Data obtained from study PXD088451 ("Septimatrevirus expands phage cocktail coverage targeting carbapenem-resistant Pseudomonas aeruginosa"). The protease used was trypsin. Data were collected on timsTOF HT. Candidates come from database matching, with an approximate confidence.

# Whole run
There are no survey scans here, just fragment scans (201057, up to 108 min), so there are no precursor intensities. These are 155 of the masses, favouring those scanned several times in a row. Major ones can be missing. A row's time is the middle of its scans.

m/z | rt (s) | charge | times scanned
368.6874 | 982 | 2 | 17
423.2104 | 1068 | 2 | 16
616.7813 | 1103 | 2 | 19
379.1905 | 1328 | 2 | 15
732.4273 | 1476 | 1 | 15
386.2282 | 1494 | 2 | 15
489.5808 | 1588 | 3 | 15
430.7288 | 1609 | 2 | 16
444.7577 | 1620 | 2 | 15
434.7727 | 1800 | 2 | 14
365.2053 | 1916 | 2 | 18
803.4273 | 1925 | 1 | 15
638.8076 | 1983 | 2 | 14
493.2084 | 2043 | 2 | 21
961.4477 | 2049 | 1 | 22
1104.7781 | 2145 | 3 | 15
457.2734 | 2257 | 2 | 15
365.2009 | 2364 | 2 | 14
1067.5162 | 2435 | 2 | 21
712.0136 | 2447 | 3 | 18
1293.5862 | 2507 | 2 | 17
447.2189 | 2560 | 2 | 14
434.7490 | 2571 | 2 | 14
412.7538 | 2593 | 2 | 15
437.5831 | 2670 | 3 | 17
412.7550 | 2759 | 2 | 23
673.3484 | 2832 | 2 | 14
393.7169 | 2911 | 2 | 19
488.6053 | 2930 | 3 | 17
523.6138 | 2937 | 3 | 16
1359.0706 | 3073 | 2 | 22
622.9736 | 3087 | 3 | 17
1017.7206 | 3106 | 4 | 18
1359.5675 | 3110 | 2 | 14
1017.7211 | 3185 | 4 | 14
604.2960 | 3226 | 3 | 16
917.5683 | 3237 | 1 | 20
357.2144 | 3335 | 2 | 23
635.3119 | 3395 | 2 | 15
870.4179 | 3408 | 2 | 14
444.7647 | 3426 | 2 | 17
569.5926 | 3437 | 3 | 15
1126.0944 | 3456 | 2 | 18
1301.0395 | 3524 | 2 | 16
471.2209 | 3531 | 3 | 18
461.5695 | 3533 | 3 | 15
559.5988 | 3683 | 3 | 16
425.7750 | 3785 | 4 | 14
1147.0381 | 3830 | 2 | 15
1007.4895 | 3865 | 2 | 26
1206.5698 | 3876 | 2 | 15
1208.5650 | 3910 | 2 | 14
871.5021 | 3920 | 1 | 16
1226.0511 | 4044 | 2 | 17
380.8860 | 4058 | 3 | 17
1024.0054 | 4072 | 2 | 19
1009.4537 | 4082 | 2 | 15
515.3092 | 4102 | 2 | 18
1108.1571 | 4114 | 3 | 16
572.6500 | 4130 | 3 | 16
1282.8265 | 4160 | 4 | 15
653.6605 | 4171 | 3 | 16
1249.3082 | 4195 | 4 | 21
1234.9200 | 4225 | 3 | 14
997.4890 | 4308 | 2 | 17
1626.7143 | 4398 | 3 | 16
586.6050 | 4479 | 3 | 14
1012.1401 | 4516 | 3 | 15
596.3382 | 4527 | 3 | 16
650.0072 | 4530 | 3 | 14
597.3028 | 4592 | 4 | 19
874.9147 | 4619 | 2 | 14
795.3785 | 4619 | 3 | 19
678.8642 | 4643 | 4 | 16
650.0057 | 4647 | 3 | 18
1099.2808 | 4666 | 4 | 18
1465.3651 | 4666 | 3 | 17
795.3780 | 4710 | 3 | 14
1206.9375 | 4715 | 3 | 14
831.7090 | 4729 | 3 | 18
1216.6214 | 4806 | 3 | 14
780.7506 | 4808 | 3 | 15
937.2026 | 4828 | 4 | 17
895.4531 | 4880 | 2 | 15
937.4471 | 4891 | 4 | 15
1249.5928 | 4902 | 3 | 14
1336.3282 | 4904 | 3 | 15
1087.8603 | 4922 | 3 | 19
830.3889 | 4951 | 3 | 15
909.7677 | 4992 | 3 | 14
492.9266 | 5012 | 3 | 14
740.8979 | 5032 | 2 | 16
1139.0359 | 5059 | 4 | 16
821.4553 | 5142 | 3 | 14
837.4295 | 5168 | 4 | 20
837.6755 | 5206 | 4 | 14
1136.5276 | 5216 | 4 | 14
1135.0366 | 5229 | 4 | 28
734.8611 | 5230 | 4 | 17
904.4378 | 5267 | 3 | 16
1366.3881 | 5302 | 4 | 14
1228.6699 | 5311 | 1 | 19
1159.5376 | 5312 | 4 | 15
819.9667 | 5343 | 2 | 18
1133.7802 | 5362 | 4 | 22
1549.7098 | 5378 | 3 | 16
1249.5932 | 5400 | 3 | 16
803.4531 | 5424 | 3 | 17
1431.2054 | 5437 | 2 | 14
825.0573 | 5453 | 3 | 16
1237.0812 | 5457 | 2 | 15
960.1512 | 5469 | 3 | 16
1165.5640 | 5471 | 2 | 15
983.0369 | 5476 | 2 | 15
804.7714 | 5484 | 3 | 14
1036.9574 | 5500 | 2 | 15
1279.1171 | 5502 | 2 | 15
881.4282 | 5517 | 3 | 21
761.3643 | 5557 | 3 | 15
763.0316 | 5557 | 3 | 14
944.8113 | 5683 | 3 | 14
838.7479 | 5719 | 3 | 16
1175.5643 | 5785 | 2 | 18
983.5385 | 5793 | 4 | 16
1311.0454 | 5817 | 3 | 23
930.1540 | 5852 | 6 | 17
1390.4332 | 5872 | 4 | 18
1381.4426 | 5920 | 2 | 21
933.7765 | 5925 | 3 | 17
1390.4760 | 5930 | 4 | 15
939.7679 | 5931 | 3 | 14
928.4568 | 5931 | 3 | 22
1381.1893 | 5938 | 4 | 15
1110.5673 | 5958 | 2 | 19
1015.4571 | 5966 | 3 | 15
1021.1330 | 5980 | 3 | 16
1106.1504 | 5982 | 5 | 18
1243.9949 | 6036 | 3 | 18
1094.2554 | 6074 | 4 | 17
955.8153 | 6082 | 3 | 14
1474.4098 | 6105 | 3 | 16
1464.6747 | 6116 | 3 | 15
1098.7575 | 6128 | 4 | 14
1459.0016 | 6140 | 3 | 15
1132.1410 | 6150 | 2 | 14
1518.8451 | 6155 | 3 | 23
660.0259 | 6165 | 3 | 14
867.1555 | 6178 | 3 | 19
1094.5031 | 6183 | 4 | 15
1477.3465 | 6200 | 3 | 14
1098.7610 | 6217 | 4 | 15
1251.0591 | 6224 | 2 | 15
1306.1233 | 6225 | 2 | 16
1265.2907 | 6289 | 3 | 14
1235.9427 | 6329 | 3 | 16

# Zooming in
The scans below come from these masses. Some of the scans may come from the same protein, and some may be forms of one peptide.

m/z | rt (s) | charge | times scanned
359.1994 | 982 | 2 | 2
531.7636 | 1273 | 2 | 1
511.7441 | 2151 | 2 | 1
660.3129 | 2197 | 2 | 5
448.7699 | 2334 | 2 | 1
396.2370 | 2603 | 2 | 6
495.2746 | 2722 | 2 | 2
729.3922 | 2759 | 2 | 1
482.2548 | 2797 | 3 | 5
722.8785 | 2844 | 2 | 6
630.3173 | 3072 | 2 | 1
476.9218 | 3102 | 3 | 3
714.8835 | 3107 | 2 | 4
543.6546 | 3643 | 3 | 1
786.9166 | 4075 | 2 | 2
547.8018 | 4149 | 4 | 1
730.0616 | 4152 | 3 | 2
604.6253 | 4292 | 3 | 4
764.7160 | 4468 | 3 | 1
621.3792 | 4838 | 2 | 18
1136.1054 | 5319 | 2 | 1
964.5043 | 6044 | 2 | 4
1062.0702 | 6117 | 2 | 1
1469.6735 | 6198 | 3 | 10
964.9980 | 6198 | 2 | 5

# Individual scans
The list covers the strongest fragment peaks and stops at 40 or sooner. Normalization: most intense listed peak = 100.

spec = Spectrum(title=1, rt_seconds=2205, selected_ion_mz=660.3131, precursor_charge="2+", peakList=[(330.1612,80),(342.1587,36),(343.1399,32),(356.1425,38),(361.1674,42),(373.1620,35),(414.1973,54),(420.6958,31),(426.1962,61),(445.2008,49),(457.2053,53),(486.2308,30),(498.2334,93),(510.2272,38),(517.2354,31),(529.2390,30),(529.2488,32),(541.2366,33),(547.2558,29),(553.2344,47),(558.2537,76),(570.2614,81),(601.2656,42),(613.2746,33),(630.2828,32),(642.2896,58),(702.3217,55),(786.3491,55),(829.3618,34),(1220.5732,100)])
Peak labels: no ion series assigned
Putative peptide: unassigned

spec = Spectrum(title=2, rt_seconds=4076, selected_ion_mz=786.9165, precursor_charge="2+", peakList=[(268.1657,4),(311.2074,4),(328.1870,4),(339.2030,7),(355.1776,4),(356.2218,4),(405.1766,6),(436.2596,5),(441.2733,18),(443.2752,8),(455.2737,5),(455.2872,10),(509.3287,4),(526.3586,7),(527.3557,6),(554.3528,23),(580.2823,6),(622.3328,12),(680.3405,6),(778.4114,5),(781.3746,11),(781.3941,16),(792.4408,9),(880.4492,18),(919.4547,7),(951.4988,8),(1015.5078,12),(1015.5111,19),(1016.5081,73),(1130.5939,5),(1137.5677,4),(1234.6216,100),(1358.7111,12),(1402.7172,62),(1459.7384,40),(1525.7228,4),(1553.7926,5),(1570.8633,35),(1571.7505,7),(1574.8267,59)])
Peak labels:
b3: 268.1657
a4: 311.2074
b4: 339.2030
internal-APW: 355.1776
internal-YGPS: 405.1766
b5: 436.2596
b6: 622.3328
y6: 680.3405
parent-NH3^2: 778.4114
y7: 781.3746
b8: 792.4408
y8: 880.4492
y9: 951.4988
y10: 1137.5677
y11: 1234.6216
y13: 1402.7172
y14: 1459.7384
Putative peptide: IGPAPWAVTYGPSTR
Estimated confidence: 99%

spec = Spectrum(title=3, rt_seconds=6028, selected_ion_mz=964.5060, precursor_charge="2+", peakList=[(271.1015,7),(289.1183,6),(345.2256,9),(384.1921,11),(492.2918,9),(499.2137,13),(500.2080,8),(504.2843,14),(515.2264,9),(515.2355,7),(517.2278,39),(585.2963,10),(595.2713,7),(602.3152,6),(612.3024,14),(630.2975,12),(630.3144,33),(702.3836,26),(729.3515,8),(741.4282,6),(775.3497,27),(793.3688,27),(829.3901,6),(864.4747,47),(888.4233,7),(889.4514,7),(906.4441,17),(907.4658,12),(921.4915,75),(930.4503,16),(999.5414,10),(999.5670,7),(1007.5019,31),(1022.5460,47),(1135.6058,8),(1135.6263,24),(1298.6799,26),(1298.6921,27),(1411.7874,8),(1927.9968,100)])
Peak labels:
b3-H2O: 271.1015
b3: 289.1183
y3: 345.2256
b4-H2O: 384.1921
y4: 492.2918
b5-H2O: 499.2137
b5-NH3: 500.2080
b5: 517.2278
a6: 602.3152
b6-H2O: 612.3024
b6: 630.3144
b7-H2O: 775.3497
b7: 793.3688
y7: 864.4747
b8: 906.4441
y8: 921.4915
b9: 1007.5019
y9: 1022.5460
y10: 1135.6263
y11: 1298.6921
y12: 1411.7874
parent: 1927.9968
Putative peptide: SNSLDIYLTGPFQFLGR
Estimated confidence: 99%

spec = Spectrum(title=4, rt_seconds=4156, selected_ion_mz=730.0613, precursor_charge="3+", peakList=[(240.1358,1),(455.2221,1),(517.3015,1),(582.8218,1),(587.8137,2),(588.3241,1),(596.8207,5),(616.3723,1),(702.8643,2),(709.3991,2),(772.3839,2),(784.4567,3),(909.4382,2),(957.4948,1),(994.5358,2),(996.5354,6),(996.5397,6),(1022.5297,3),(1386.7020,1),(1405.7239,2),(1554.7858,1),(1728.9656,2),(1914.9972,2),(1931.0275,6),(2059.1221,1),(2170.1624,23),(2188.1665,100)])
Peak labels:
b2-H2O: 240.1358
b8^2: 455.2221
y4: 517.3015
b11-H2O^2: 587.8137
b11^2: 596.8207
y5: 616.3723
b13^2: 702.8643
b7: 772.3839
y7: 784.4567
b8: 909.4382
b18^2: 957.4948
a9: 994.5358
y9: 996.5354
b9: 1022.5297
b13-H2O: 1386.7020
b15-H2O: 1554.7858
y16: 1728.9656
y18: 1931.0275
y19: 2059.1221
parent: 2188.1665
Putative peptide: EKSDALQHIGLPDPAVLEQK
Estimated confidence: 99%

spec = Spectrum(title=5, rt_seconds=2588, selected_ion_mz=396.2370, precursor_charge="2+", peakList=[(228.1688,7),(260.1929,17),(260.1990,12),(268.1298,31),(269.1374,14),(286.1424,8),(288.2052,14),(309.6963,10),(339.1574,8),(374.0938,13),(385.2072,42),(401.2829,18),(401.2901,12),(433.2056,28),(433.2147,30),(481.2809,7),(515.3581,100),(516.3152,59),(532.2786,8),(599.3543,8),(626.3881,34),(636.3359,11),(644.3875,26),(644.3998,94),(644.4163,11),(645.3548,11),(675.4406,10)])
Peak labels: no ion series assigned
Putative peptide: unidentified

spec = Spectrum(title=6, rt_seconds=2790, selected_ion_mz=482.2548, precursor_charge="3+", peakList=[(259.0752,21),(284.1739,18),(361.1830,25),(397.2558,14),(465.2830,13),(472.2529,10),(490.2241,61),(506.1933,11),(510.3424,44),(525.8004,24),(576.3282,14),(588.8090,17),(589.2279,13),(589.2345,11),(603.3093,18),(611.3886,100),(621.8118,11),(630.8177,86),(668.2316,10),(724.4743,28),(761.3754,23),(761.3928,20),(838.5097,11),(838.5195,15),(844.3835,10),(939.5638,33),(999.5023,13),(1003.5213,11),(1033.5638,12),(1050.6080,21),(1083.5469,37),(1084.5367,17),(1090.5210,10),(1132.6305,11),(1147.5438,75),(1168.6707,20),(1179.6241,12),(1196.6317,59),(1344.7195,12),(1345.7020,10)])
Peak labels:
b2-H2O: 259.0752
y2: 284.1739
y3: 397.2558
internal-TLLH: 465.2830
b4: 506.1933
y4: 510.3424
y9-NH3^2: 525.8004
y10-NH3^2: 576.3282
b5-H2O: 589.2279
y5: 611.3886
y6: 724.4743
y7: 838.5097
y8: 939.5638
y9-NH3: 1050.6080
y10: 1168.6707
Putative peptide: EM[+15.9949]TQTNLTLLHK
Estimated confidence: 99%

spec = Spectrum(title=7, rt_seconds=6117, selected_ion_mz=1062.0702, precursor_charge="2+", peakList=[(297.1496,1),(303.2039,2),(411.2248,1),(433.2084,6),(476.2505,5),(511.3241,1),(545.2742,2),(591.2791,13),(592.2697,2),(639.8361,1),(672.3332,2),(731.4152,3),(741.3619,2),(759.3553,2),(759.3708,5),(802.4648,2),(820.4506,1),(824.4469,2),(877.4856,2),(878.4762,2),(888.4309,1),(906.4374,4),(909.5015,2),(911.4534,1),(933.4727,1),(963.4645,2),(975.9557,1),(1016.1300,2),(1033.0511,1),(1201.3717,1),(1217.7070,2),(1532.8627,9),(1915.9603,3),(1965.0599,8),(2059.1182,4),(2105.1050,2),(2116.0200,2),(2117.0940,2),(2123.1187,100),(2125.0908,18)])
Peak labels:
y3: 303.2039
y4-NH3: 433.2084
b5: 476.2505
b6: 591.2791
b8-H2O: 741.3619
b8: 759.3708
y8-H2O: 802.4648
y17^2: 824.4469
y9: 877.4856
b9-H2O: 888.4309
b9: 906.4374
y19^2: 909.5015
b10: 963.4645
y13: 1217.7070
y16: 1532.8627
y20: 1965.0599
parent: 2123.1187
Putative peptide: SAFGLDPAFGGLLGSAIVM[+15.9949]GVK
Estimated confidence: 90%

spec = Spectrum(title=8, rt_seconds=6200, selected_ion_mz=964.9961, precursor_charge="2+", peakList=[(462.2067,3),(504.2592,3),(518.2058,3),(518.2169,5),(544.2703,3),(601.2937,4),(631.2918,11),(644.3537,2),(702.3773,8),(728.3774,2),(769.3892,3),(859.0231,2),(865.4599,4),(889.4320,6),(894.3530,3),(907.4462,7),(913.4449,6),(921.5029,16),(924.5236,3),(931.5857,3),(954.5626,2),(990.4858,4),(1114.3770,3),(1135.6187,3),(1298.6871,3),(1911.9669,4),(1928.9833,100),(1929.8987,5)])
Relative to scan 3, the neutral mass is about 0.98 Da heavier. Recurring here: scan 3's y8, y10 and y11. Shifted by that mass: scan 3's b5 to 518.2058, b6 to 631.2918.
Peak labels:
b5: 518.2058
b6: 631.2918
b8-H2O: 889.4320
b8: 907.4462
y8: 921.5029
b9-H2O: 990.4858
y10: 1135.6187
y11: 1298.6871
parent: 1928.9833
Putative peptide: SN[+0.9840]SLDIYLTGPFQFLGR
Estimated confidence: 85%

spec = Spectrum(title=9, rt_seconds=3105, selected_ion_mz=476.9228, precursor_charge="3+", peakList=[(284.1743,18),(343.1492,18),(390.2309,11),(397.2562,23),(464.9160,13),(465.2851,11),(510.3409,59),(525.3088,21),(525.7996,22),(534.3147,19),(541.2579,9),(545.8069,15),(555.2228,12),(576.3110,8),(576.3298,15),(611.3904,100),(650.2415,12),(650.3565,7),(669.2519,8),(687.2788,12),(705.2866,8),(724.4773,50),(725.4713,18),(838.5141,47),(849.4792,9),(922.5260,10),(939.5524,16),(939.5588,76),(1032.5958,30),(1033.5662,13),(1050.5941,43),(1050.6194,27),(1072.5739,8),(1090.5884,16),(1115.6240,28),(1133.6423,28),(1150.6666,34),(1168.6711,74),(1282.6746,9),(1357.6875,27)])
Compared with scan 6, the neutral mass is about 16.00 Da lighter. Recurring here: scan 6's y2, y3, y4, y5, y6, y7, y8 and y10.
Peak labels:
y2: 284.1743
y10^3: 390.2309
y3: 397.2562
internal-TLLH: 465.2851
y4: 510.3409
y9-H2O^2: 525.3088
y9-NH3^2: 525.7996
y9^2: 534.3147
y10-NH3^2: 576.3298
y5: 611.3904
y11^2: 650.3565
b6-H2O: 687.2788
b6: 705.2866
y6: 724.4773
y7: 838.5141
y8-NH3: 922.5260
y8: 939.5588
y9-NH3: 1050.5941
y10-H2O: 1150.6666
y10: 1168.6711
y11-NH3: 1282.6746
Putative peptide: EMTQTNLTLLHK
Estimated confidence: 99%

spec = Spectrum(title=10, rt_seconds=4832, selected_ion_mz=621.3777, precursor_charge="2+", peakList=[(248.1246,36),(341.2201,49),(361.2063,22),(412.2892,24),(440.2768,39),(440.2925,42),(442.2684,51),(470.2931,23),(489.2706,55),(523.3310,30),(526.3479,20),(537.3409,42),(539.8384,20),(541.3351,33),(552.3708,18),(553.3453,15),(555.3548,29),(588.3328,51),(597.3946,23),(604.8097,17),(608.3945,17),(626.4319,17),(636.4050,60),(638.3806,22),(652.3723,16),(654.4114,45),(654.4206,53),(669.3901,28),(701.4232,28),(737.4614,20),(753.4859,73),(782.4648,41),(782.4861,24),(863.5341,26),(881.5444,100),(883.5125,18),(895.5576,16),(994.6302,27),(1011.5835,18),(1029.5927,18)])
Peak labels: no ion series assigned
Putative peptide: none found

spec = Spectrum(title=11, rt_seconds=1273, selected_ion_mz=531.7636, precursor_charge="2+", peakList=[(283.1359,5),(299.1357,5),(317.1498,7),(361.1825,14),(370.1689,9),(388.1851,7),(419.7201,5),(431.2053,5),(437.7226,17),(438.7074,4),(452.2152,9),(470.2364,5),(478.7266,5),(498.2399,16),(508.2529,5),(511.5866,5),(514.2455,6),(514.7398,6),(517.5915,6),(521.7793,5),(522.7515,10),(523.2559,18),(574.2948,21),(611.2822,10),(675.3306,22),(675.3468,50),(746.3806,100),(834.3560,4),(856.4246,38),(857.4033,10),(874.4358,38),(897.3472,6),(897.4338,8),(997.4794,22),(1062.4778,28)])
Peak labels:
b3-H2O: 299.1357
b3: 317.1498
y3: 361.1825
b4-H2O: 370.1689
b4: 388.1851
y8^2: 437.7226
parent-H2O^2: 522.7515
parent-NH3^2: 523.2559
y5: 574.2948
y6: 675.3468
y7: 746.3806
y8-H2O: 856.4246
y8-NH3: 857.4033
y8: 874.4358
Putative peptide: STQATNVDAR
Estimated confidence: 99%

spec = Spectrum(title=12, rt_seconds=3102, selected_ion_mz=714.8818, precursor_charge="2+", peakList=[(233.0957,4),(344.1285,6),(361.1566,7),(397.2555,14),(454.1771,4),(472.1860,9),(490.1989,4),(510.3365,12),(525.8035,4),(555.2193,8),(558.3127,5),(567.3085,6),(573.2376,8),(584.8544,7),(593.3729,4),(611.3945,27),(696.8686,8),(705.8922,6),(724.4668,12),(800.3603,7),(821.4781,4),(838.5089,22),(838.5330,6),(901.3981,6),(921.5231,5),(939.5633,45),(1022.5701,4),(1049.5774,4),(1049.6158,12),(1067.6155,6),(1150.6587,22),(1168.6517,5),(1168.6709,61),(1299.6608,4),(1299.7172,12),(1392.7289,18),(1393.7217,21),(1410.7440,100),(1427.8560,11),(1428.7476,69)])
The same neutral mass as scan 9, at another charge and at about the same time. Recurring here: scan 9's y3, y4, y5, y6, y7, y8 and y10.
Peak labels:
a2: 233.0957
b3-H2O: 344.1285
internal-MTQ: 361.1566
y3: 397.2555
b4-H2O: 472.1860
b4: 490.1989
y4: 510.3365
y9-NH3^2: 525.8035
b5-H2O: 573.2376
y5-H2O: 593.3729
y5: 611.3945
y6: 724.4668
b7-H2O: 800.3603
y7-NH3: 821.4781
y7: 838.5089
b8-H2O: 901.3981
y8: 939.5633
y9-H2O: 1049.6158
y9: 1067.6155
y10-H2O: 1150.6587
y10: 1168.6709
y11: 1299.7172
parent: 1428.7476
Putative peptide: EMTQTNLTLLHK
Estimated confidence: 99%

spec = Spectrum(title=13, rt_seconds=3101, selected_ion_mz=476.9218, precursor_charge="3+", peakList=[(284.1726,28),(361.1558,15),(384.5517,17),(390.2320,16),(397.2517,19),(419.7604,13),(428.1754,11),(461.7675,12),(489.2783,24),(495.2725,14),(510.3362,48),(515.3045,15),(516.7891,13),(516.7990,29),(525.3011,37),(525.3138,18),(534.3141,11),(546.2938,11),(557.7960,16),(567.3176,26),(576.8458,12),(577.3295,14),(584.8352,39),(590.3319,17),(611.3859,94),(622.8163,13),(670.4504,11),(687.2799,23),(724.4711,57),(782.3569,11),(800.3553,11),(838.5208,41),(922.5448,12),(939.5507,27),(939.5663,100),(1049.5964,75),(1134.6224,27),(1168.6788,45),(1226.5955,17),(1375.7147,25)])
The same precursor as scan 9 and at about the same time. Recurring here: scan 9's y3, y4, y5, y6, y7, y8, y9^2 and y10.
Peak labels:
y2: 284.1726
internal-MTQ: 361.1558
y3: 397.2517
y7^2: 419.7604
y8-NH3^2: 461.7675
y4: 510.3362
y9-H2O^2: 525.3138
y9^2: 534.3141
y10^2: 584.8352
y5: 611.3859
b6-H2O: 687.2799
y6: 724.4711
b7-H2O: 800.3553
y7: 838.5208
y8-NH3: 922.5448
y8: 939.5663
y9-H2O: 1049.5964
y10: 1168.6788
Putative peptide: EMTQTNLTLLHK
Estimated confidence: 99%

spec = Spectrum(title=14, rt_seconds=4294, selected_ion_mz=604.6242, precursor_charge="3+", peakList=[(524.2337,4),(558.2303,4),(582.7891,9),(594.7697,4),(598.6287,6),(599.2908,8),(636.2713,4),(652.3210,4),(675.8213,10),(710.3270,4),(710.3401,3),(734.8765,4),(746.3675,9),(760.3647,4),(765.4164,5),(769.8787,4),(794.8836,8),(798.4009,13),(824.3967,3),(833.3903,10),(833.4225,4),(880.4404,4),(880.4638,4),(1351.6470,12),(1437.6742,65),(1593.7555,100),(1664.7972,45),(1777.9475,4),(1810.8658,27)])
Peak labels:
b10^2: 524.2337
y10^2: 582.7891
parent-H2O^3: 598.6287
y6: 652.3210
y12^2: 675.8213
y13-H2O^2: 710.3270
y14-NH3^2: 760.3647
y7: 765.4164
y16-NH3^2: 824.3967
b16^2: 833.3903
y8: 880.4404
y13: 1437.6742
y15: 1593.7555
y16: 1664.7972
Putative peptide: FAGVSADHFDLGGLDYK
Estimated confidence: 99%

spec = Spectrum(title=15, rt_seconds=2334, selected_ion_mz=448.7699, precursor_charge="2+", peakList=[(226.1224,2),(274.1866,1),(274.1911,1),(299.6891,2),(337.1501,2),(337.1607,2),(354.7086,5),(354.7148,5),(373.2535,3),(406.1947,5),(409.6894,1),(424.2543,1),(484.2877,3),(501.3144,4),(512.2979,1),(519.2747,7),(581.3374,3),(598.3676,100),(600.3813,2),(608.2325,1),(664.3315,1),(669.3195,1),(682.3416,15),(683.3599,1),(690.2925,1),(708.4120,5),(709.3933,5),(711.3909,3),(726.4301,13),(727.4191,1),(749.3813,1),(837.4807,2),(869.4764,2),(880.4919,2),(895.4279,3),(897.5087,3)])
Peak labels:
y2: 274.1866
y5^2: 299.6891
y3: 373.2535
internal-PQVV: 424.2543
y4-NH3: 484.2877
y4: 501.3144
y5-NH3: 581.3374
y5: 598.3676
y6-NH3: 709.3933
y6: 726.4301
Putative peptide: GLQPQVVR
Estimated confidence: 99%

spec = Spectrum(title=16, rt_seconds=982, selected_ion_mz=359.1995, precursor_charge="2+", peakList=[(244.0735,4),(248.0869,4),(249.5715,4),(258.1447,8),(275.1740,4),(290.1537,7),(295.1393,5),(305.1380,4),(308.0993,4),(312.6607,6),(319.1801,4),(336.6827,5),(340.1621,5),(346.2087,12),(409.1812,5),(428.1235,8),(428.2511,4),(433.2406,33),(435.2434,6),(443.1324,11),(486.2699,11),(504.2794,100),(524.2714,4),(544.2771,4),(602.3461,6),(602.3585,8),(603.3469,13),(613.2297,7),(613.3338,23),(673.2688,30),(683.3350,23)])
Peak labels:
y2-NH3: 258.1447
y2: 275.1740
y3: 346.2087
y4: 433.2406
y5-H2O: 486.2699
y5: 504.2794
y6: 603.3469
Putative peptide: NVASAQK
Estimated confidence: 95%

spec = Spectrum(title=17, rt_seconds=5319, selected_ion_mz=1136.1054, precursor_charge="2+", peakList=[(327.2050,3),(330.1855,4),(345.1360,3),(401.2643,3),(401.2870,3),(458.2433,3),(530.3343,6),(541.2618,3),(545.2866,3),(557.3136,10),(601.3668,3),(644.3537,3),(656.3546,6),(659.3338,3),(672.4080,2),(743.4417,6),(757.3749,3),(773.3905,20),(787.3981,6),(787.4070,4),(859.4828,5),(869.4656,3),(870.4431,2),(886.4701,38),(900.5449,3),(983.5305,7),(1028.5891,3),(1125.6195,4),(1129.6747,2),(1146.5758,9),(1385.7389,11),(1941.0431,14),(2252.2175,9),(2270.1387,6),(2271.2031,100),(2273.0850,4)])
Peak labels:
internal-VVQ: 327.2050
b3: 330.1855
y3: 401.2870
internal-MVVQ: 458.2433
y4: 530.3343
b5: 557.3136
y5: 601.3668
b6: 644.3537
y6: 672.4080
y7: 743.4417
b7: 773.3905
b8: 886.4701
b9: 983.5305
y10: 1028.5891
y11: 1125.6195
b10: 1146.5758
y13: 1385.7389
parent: 2271.2031
Putative peptide: VMVVQSELPYPEGVAAAEILR
Estimated confidence: 98%

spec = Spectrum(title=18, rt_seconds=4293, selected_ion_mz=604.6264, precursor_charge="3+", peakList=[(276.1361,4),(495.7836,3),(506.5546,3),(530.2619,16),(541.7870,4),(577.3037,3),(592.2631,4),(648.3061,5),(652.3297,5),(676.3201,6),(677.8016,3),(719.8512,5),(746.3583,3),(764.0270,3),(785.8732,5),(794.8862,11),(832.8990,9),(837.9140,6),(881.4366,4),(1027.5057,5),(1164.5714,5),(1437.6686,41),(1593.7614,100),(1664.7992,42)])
Same precursor as scan 14 and at about the same time. The peaks in common include scan 14's y6, y13, y15 and y16.
Peak labels:
b3: 276.1361
y5-H2O: 577.3037
b7: 648.3061
y6: 652.3297
y16^2: 832.8990
y9: 1027.5057
y10: 1164.5714
y13: 1437.6686
y15: 1593.7614
y16: 1664.7992
Putative peptide: FAGVSADHFDLGGLDYK
Estimated confidence: 90%

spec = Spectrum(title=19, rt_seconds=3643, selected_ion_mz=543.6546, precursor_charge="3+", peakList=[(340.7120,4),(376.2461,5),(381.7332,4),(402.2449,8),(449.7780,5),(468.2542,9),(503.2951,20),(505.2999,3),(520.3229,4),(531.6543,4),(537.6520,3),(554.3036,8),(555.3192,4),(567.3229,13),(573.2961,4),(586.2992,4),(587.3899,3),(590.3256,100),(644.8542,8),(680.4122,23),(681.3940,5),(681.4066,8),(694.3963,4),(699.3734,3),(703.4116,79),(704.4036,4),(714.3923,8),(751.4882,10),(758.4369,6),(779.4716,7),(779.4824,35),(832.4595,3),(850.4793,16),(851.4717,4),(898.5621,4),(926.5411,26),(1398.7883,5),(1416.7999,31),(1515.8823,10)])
Peak labels:
b7^2: 340.7120
b8-NH3^2: 381.7332
y3: 402.2449
y4: 503.2951
b10^2: 520.3229
parent-H2O^3: 537.6520
b11-NH3^2: 555.3192
y5-NH3: 573.2961
internal-PGGQVF: 586.2992
y5: 590.3256
y12^2: 644.8542
b7: 680.4122
y6: 703.4116
a8: 751.4882
y14^2: 758.4369
b8: 779.4824
y7-H2O: 832.4595
y7: 850.4793
b9: 926.5411
y13-H2O: 1398.7883
y13: 1416.7999
y14: 1515.8823
Putative peptide: LVKPGGQVFLSTINR
Estimated confidence: 99%

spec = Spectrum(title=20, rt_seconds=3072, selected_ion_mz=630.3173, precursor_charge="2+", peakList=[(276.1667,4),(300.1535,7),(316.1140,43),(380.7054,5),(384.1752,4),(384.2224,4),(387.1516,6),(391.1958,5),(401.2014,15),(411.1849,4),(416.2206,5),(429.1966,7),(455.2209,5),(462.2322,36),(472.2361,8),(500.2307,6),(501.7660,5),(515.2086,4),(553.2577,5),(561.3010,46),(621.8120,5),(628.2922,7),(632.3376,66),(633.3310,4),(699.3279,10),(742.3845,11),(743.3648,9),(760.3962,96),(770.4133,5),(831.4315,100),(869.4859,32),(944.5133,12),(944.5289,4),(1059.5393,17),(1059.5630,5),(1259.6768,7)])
Peak labels:
y2: 276.1667
internal-DLA: 300.1535
b3: 316.1140
y7^2: 380.7054
internal-LAQA: 384.2224
y3: 391.1958
a4: 401.2014
b4-H2O: 411.1849
y8^2: 416.2206
b4: 429.1966
y4: 462.2322
b5: 500.2307
y5: 561.3010
parent-NH3^2: 621.8120
b6: 628.2922
y6: 632.3376
b7: 699.3279
y7-H2O: 742.3845
y7-NH3: 743.3648
y7: 760.3962
y8: 831.4315
y9: 944.5133
y10: 1059.5393
Putative peptide: AEDLAQAVADTR
Estimated confidence: 99%

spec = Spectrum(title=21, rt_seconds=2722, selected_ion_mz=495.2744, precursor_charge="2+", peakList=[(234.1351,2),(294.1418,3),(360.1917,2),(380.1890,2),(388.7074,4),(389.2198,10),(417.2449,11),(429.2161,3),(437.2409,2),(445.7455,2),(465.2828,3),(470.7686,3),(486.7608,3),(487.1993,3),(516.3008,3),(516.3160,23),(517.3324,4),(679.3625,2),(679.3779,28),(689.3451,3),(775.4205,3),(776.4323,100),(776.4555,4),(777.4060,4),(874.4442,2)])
Peak labels:
b3-NH3: 294.1418
internal-PYV: 360.1917
y3: 417.2449
y7^2: 445.7455
parent-NH3^2: 486.7608
y4: 516.3160
y5: 679.3779
y6: 776.4323
Putative peptide: VNPYVIER
Estimated confidence: 99%

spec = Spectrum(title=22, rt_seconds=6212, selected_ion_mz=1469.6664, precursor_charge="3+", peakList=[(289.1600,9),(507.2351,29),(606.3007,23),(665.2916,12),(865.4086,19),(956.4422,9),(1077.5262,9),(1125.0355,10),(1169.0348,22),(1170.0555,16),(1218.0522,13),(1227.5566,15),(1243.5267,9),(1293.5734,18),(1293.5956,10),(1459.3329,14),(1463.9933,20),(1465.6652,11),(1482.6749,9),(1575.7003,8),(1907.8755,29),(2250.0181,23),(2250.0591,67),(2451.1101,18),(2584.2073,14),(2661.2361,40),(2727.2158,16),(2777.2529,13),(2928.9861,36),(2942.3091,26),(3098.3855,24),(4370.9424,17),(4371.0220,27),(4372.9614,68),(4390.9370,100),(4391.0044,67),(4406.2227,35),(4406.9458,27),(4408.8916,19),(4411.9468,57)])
Peak labels: no ion series assigned
Putative peptide: unidentified

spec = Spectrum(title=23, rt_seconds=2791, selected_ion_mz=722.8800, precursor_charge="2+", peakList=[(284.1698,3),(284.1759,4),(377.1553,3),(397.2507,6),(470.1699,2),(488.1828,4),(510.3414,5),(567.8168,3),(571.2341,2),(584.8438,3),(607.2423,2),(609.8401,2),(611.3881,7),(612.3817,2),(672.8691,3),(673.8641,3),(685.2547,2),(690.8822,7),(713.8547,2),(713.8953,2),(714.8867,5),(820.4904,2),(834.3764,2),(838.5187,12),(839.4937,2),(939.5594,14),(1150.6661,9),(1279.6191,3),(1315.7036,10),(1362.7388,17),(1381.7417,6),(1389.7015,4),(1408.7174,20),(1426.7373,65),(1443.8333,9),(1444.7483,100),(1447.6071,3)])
The same neutral mass as scan 6, in a different charge state and at about the same time. The peaks in common include that scan's y2, y3, y4, y5, y7 and y8.
Peak labels:
y2: 284.1698
y3: 397.2507
b4-H2O: 488.1828
y4: 510.3414
y10^2: 584.8438
b5: 607.2423
y5: 611.3881
parent-CH4SO^2: 690.8822
y7-H2O: 820.4904
b7: 834.3764
y7: 838.5187
y8: 939.5594
y10-H2O: 1150.6661
y11: 1315.7036
parent: 1444.7483
Putative peptide: EM[+15.9949]TQTNLTLLHK
Estimated confidence: 99%

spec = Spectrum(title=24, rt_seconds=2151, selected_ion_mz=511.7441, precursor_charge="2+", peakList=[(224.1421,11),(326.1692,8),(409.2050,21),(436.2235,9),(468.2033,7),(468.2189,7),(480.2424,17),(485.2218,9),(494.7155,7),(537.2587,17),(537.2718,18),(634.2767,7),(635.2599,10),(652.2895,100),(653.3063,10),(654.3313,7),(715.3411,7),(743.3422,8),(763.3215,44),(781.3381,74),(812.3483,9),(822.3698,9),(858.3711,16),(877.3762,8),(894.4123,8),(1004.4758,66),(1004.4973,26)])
Peak labels: no ion series assigned
Putative peptide: unknown

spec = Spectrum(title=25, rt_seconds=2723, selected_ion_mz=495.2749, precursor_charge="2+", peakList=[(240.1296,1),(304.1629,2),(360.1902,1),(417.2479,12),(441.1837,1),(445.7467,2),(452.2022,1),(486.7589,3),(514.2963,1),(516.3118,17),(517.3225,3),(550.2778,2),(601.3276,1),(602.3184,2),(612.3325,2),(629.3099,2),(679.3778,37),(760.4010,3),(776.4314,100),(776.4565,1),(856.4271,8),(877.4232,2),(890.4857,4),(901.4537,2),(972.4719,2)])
Same precursor as scan 21 and at about the same time. The peaks in common include that scan's y3, y4, y5, y6 and y7^2.
Peak labels:
y2: 304.1629
y3: 417.2479
y7^2: 445.7467
parent-NH3^2: 486.7589
y4: 516.3118
internal-PYVIE: 602.3184
y5: 679.3778
y6: 776.4314
y7: 890.4857
Putative peptide: VNPYVIER
Estimated confidence: 99%

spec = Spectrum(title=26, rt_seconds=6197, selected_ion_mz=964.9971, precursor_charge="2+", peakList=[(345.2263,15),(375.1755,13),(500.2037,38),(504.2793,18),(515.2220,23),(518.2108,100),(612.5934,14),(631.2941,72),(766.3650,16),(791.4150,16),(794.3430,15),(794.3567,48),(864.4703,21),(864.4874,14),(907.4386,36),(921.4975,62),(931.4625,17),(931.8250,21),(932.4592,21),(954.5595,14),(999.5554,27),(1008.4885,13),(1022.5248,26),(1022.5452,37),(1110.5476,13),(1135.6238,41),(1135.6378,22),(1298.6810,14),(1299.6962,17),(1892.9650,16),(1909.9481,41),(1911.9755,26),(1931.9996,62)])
Same precursor as scan 8 and at about the same time. The peaks in common include that scan's b5, b6, b8, y8, y10 and y11.
Peak labels:
y3: 345.2263
b5-H2O: 500.2037
b5: 518.2108
b6: 631.2941
a7: 766.3650
b7: 794.3567
y7: 864.4703
b8: 907.4386
y8: 921.4975
b9: 1008.4885
y9: 1022.5452
y10: 1135.6238
y11: 1298.6810
Putative peptide: SN[+0.9840]SLDIYLTGPFQFLGR
Estimated confidence: 85%

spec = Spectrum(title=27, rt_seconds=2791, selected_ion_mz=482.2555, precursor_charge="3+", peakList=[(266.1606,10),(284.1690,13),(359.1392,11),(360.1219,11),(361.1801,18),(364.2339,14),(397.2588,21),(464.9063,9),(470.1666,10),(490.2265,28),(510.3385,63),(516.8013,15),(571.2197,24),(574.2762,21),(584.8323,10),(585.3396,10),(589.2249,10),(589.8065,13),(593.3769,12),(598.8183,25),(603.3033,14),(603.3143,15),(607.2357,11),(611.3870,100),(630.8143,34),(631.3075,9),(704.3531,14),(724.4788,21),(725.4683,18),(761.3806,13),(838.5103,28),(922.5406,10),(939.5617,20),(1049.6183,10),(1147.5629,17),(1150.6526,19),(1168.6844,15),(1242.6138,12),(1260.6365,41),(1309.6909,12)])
Same neutral mass as scan 23, in a different charge state and at about the same time. Shared peaks include that scan's b5, y2, y3, y4, y5, y7, y8 and y10^2.
Peak labels:
y2-H2O: 266.1606
y2: 284.1690
b3-H2O: 360.1219
internal-LLH: 364.2339
y3: 397.2588
y4: 510.3385
y10^2: 584.8323
y10^2 iso1: 585.3396
b5-H2O: 589.2249
y5-H2O: 593.3769
b5: 607.2357
y5: 611.3870
y6: 724.4788
y7: 838.5103
y8-NH3: 922.5406
y8: 939.5617
y9-H2O: 1049.6183
y10-H2O: 1150.6526
y10: 1168.6844
Putative peptide: EM[+15.9949]TQTNLTLLHK
Estimated confidence: 99%

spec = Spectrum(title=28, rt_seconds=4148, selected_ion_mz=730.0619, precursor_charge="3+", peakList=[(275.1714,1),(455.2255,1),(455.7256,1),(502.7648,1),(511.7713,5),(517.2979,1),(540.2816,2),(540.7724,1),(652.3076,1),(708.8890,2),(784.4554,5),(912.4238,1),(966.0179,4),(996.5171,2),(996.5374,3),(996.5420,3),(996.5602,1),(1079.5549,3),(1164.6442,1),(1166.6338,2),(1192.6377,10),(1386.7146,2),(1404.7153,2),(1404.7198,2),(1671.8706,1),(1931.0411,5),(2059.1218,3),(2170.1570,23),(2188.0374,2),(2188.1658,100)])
The same precursor as scan 4 and at about the same time. Shared peaks include scan 4's b8^2, y4, y7, y9, y18 and y19.
Peak labels:
y2: 275.1714
b8^2: 455.2255
b9-H2O^2: 502.7648
b9^2: 511.7713
y4: 517.2979
b10^2: 540.2816
y13^2: 708.8890
y7: 784.4554
y18^2: 966.0179
y9: 996.5374
b10: 1079.5549
a11: 1164.6442
y11: 1166.6338
b11: 1192.6377
b13-H2O: 1386.7146
b13: 1404.7153
b16: 1671.8706
y18: 1931.0411
y19: 2059.1218
parent: 2188.1658
Putative peptide: EKSDALQHIGLPDPAVLEQK
Estimated confidence: 99%

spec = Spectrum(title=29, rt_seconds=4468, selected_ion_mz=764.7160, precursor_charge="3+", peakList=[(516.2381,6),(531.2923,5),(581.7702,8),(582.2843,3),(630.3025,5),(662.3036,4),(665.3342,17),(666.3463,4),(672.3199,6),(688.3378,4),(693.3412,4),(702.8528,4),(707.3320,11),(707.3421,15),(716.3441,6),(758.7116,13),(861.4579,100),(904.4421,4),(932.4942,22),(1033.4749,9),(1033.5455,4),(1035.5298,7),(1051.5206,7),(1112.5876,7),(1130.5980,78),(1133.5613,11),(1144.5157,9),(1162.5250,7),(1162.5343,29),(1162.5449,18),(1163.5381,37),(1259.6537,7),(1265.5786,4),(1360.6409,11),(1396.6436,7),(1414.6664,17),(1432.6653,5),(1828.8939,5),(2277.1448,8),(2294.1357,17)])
Peak labels:
b4: 531.2923
b9^2: 581.7702
b10^2: 630.3025
y7: 665.3342
b11-NH3^2: 672.3199
b12-H2O^2: 707.3320
b12^2: 716.3441
parent-H2O^3: 758.7116
y9: 861.4579
y10: 932.4942
y11: 1033.5455
y12-H2O: 1112.5876
y12: 1130.5980
b9-H2O: 1144.5157
b9: 1162.5343
b9 iso1: 1163.5381
b11: 1360.6409
b12-NH3: 1414.6664
b16-NH3: 1828.8939
Putative peptide: TMLK[+57.0215]WGEMQPTAPVFAAGGSR
Estimated confidence: 30%
Close rivals: [+57.0215]-TMLKWGEMQPTAPVFAAGGSR (5%)
The fragments leave the site open.

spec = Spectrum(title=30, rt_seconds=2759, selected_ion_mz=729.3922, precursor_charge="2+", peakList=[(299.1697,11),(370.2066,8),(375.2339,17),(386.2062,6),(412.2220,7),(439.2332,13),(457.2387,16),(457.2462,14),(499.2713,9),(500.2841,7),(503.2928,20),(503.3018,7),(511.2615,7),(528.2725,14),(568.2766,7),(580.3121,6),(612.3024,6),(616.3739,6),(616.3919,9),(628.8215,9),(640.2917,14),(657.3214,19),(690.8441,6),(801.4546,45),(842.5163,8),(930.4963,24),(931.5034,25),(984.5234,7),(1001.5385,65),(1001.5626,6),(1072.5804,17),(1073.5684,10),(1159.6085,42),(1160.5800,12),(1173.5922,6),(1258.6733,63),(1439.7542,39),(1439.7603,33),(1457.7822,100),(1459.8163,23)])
Peak labels:
b3: 299.1697
y3: 375.2339
b4: 386.2062
b5-H2O: 439.2332
b5: 457.2387
a6: 500.2841
y4: 503.2928
b6: 528.2725
y11^2: 580.3121
y5: 616.3739
b7-NH3: 640.2917
b7: 657.3214
y7: 801.4546
y8: 930.4963
y8 iso1: 931.5034
y9-NH3: 984.5234
y9: 1001.5385
y10: 1072.5804
y11: 1159.6085
y12: 1258.6733
Putative peptide: AQVSAAEANLQTVR
Estimated confidence: 99%

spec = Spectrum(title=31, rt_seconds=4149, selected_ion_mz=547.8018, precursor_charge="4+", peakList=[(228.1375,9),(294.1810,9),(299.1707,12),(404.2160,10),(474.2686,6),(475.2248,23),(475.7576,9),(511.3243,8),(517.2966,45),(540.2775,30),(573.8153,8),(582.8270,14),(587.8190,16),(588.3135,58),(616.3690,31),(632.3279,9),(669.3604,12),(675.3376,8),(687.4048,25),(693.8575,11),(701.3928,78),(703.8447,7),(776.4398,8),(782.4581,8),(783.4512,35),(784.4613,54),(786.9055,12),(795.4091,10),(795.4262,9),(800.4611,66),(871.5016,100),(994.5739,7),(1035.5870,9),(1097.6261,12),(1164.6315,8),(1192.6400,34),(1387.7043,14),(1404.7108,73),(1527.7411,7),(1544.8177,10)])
Same neutral mass as scan 28, at another charge and at about the same time. Recurring here: that scan's b10^2, b11, b13, y4 and y7.
Peak labels:
y3: 404.2160
y4: 517.2966
b10^2: 540.2775
b11-H2O^2: 587.8190
b11-NH3^2: 588.3135
y5: 616.3690
y6: 687.4048
b13-H2O^2: 693.8575
y7: 784.4613
b15^2: 786.9055
a11: 1164.6315
b11: 1192.6400
b13-NH3: 1387.7043
b13: 1404.7108
y14: 1544.8177
Putative peptide: EKSDALQHIGLPDPAVLEQK
Estimated confidence: 90%

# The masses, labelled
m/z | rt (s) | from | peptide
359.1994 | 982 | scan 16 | NVASAQK
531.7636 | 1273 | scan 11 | STQATNVDAR
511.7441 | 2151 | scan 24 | not assigned
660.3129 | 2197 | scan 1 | not assigned
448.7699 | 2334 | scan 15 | GLQPQVVR
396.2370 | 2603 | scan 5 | not assigned
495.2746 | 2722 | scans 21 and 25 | VNPYVIER
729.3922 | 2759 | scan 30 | AQVSAAEANLQTVR
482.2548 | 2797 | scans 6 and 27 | EM[+15.9949]TQTNLTLLHK
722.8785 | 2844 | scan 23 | EM[+15.9949]TQTNLTLLHK
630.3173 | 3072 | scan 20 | AEDLAQAVADTR
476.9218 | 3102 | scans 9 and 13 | EMTQTNLTLLHK
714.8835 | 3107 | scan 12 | EMTQTNLTLLHK
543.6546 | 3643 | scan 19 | LVKPGGQVFLSTINR
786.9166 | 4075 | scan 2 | IGPAPWAVTYGPSTR
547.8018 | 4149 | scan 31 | EKSDALQHIGLPDPAVLEQK
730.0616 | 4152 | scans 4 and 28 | EKSDALQHIGLPDPAVLEQK
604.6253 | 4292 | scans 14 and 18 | FAGVSADHFDLGGLDYK
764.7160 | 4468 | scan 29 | TMLK[+57.0215]WGEMQPTAPVFAAGGSR (only a guess)
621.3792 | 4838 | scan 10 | not assigned
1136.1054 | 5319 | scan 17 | VMVVQSELPYPEGVAAAEILR
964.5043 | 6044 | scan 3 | SNSLDIYLTGPFQFLGR
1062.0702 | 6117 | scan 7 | SAFGLDPAFGGLLGSAIVM[+15.9949]GVK
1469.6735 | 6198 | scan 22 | not assigned
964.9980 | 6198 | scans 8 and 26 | SN[+0.9840]SLDIYLTGPFQFLGR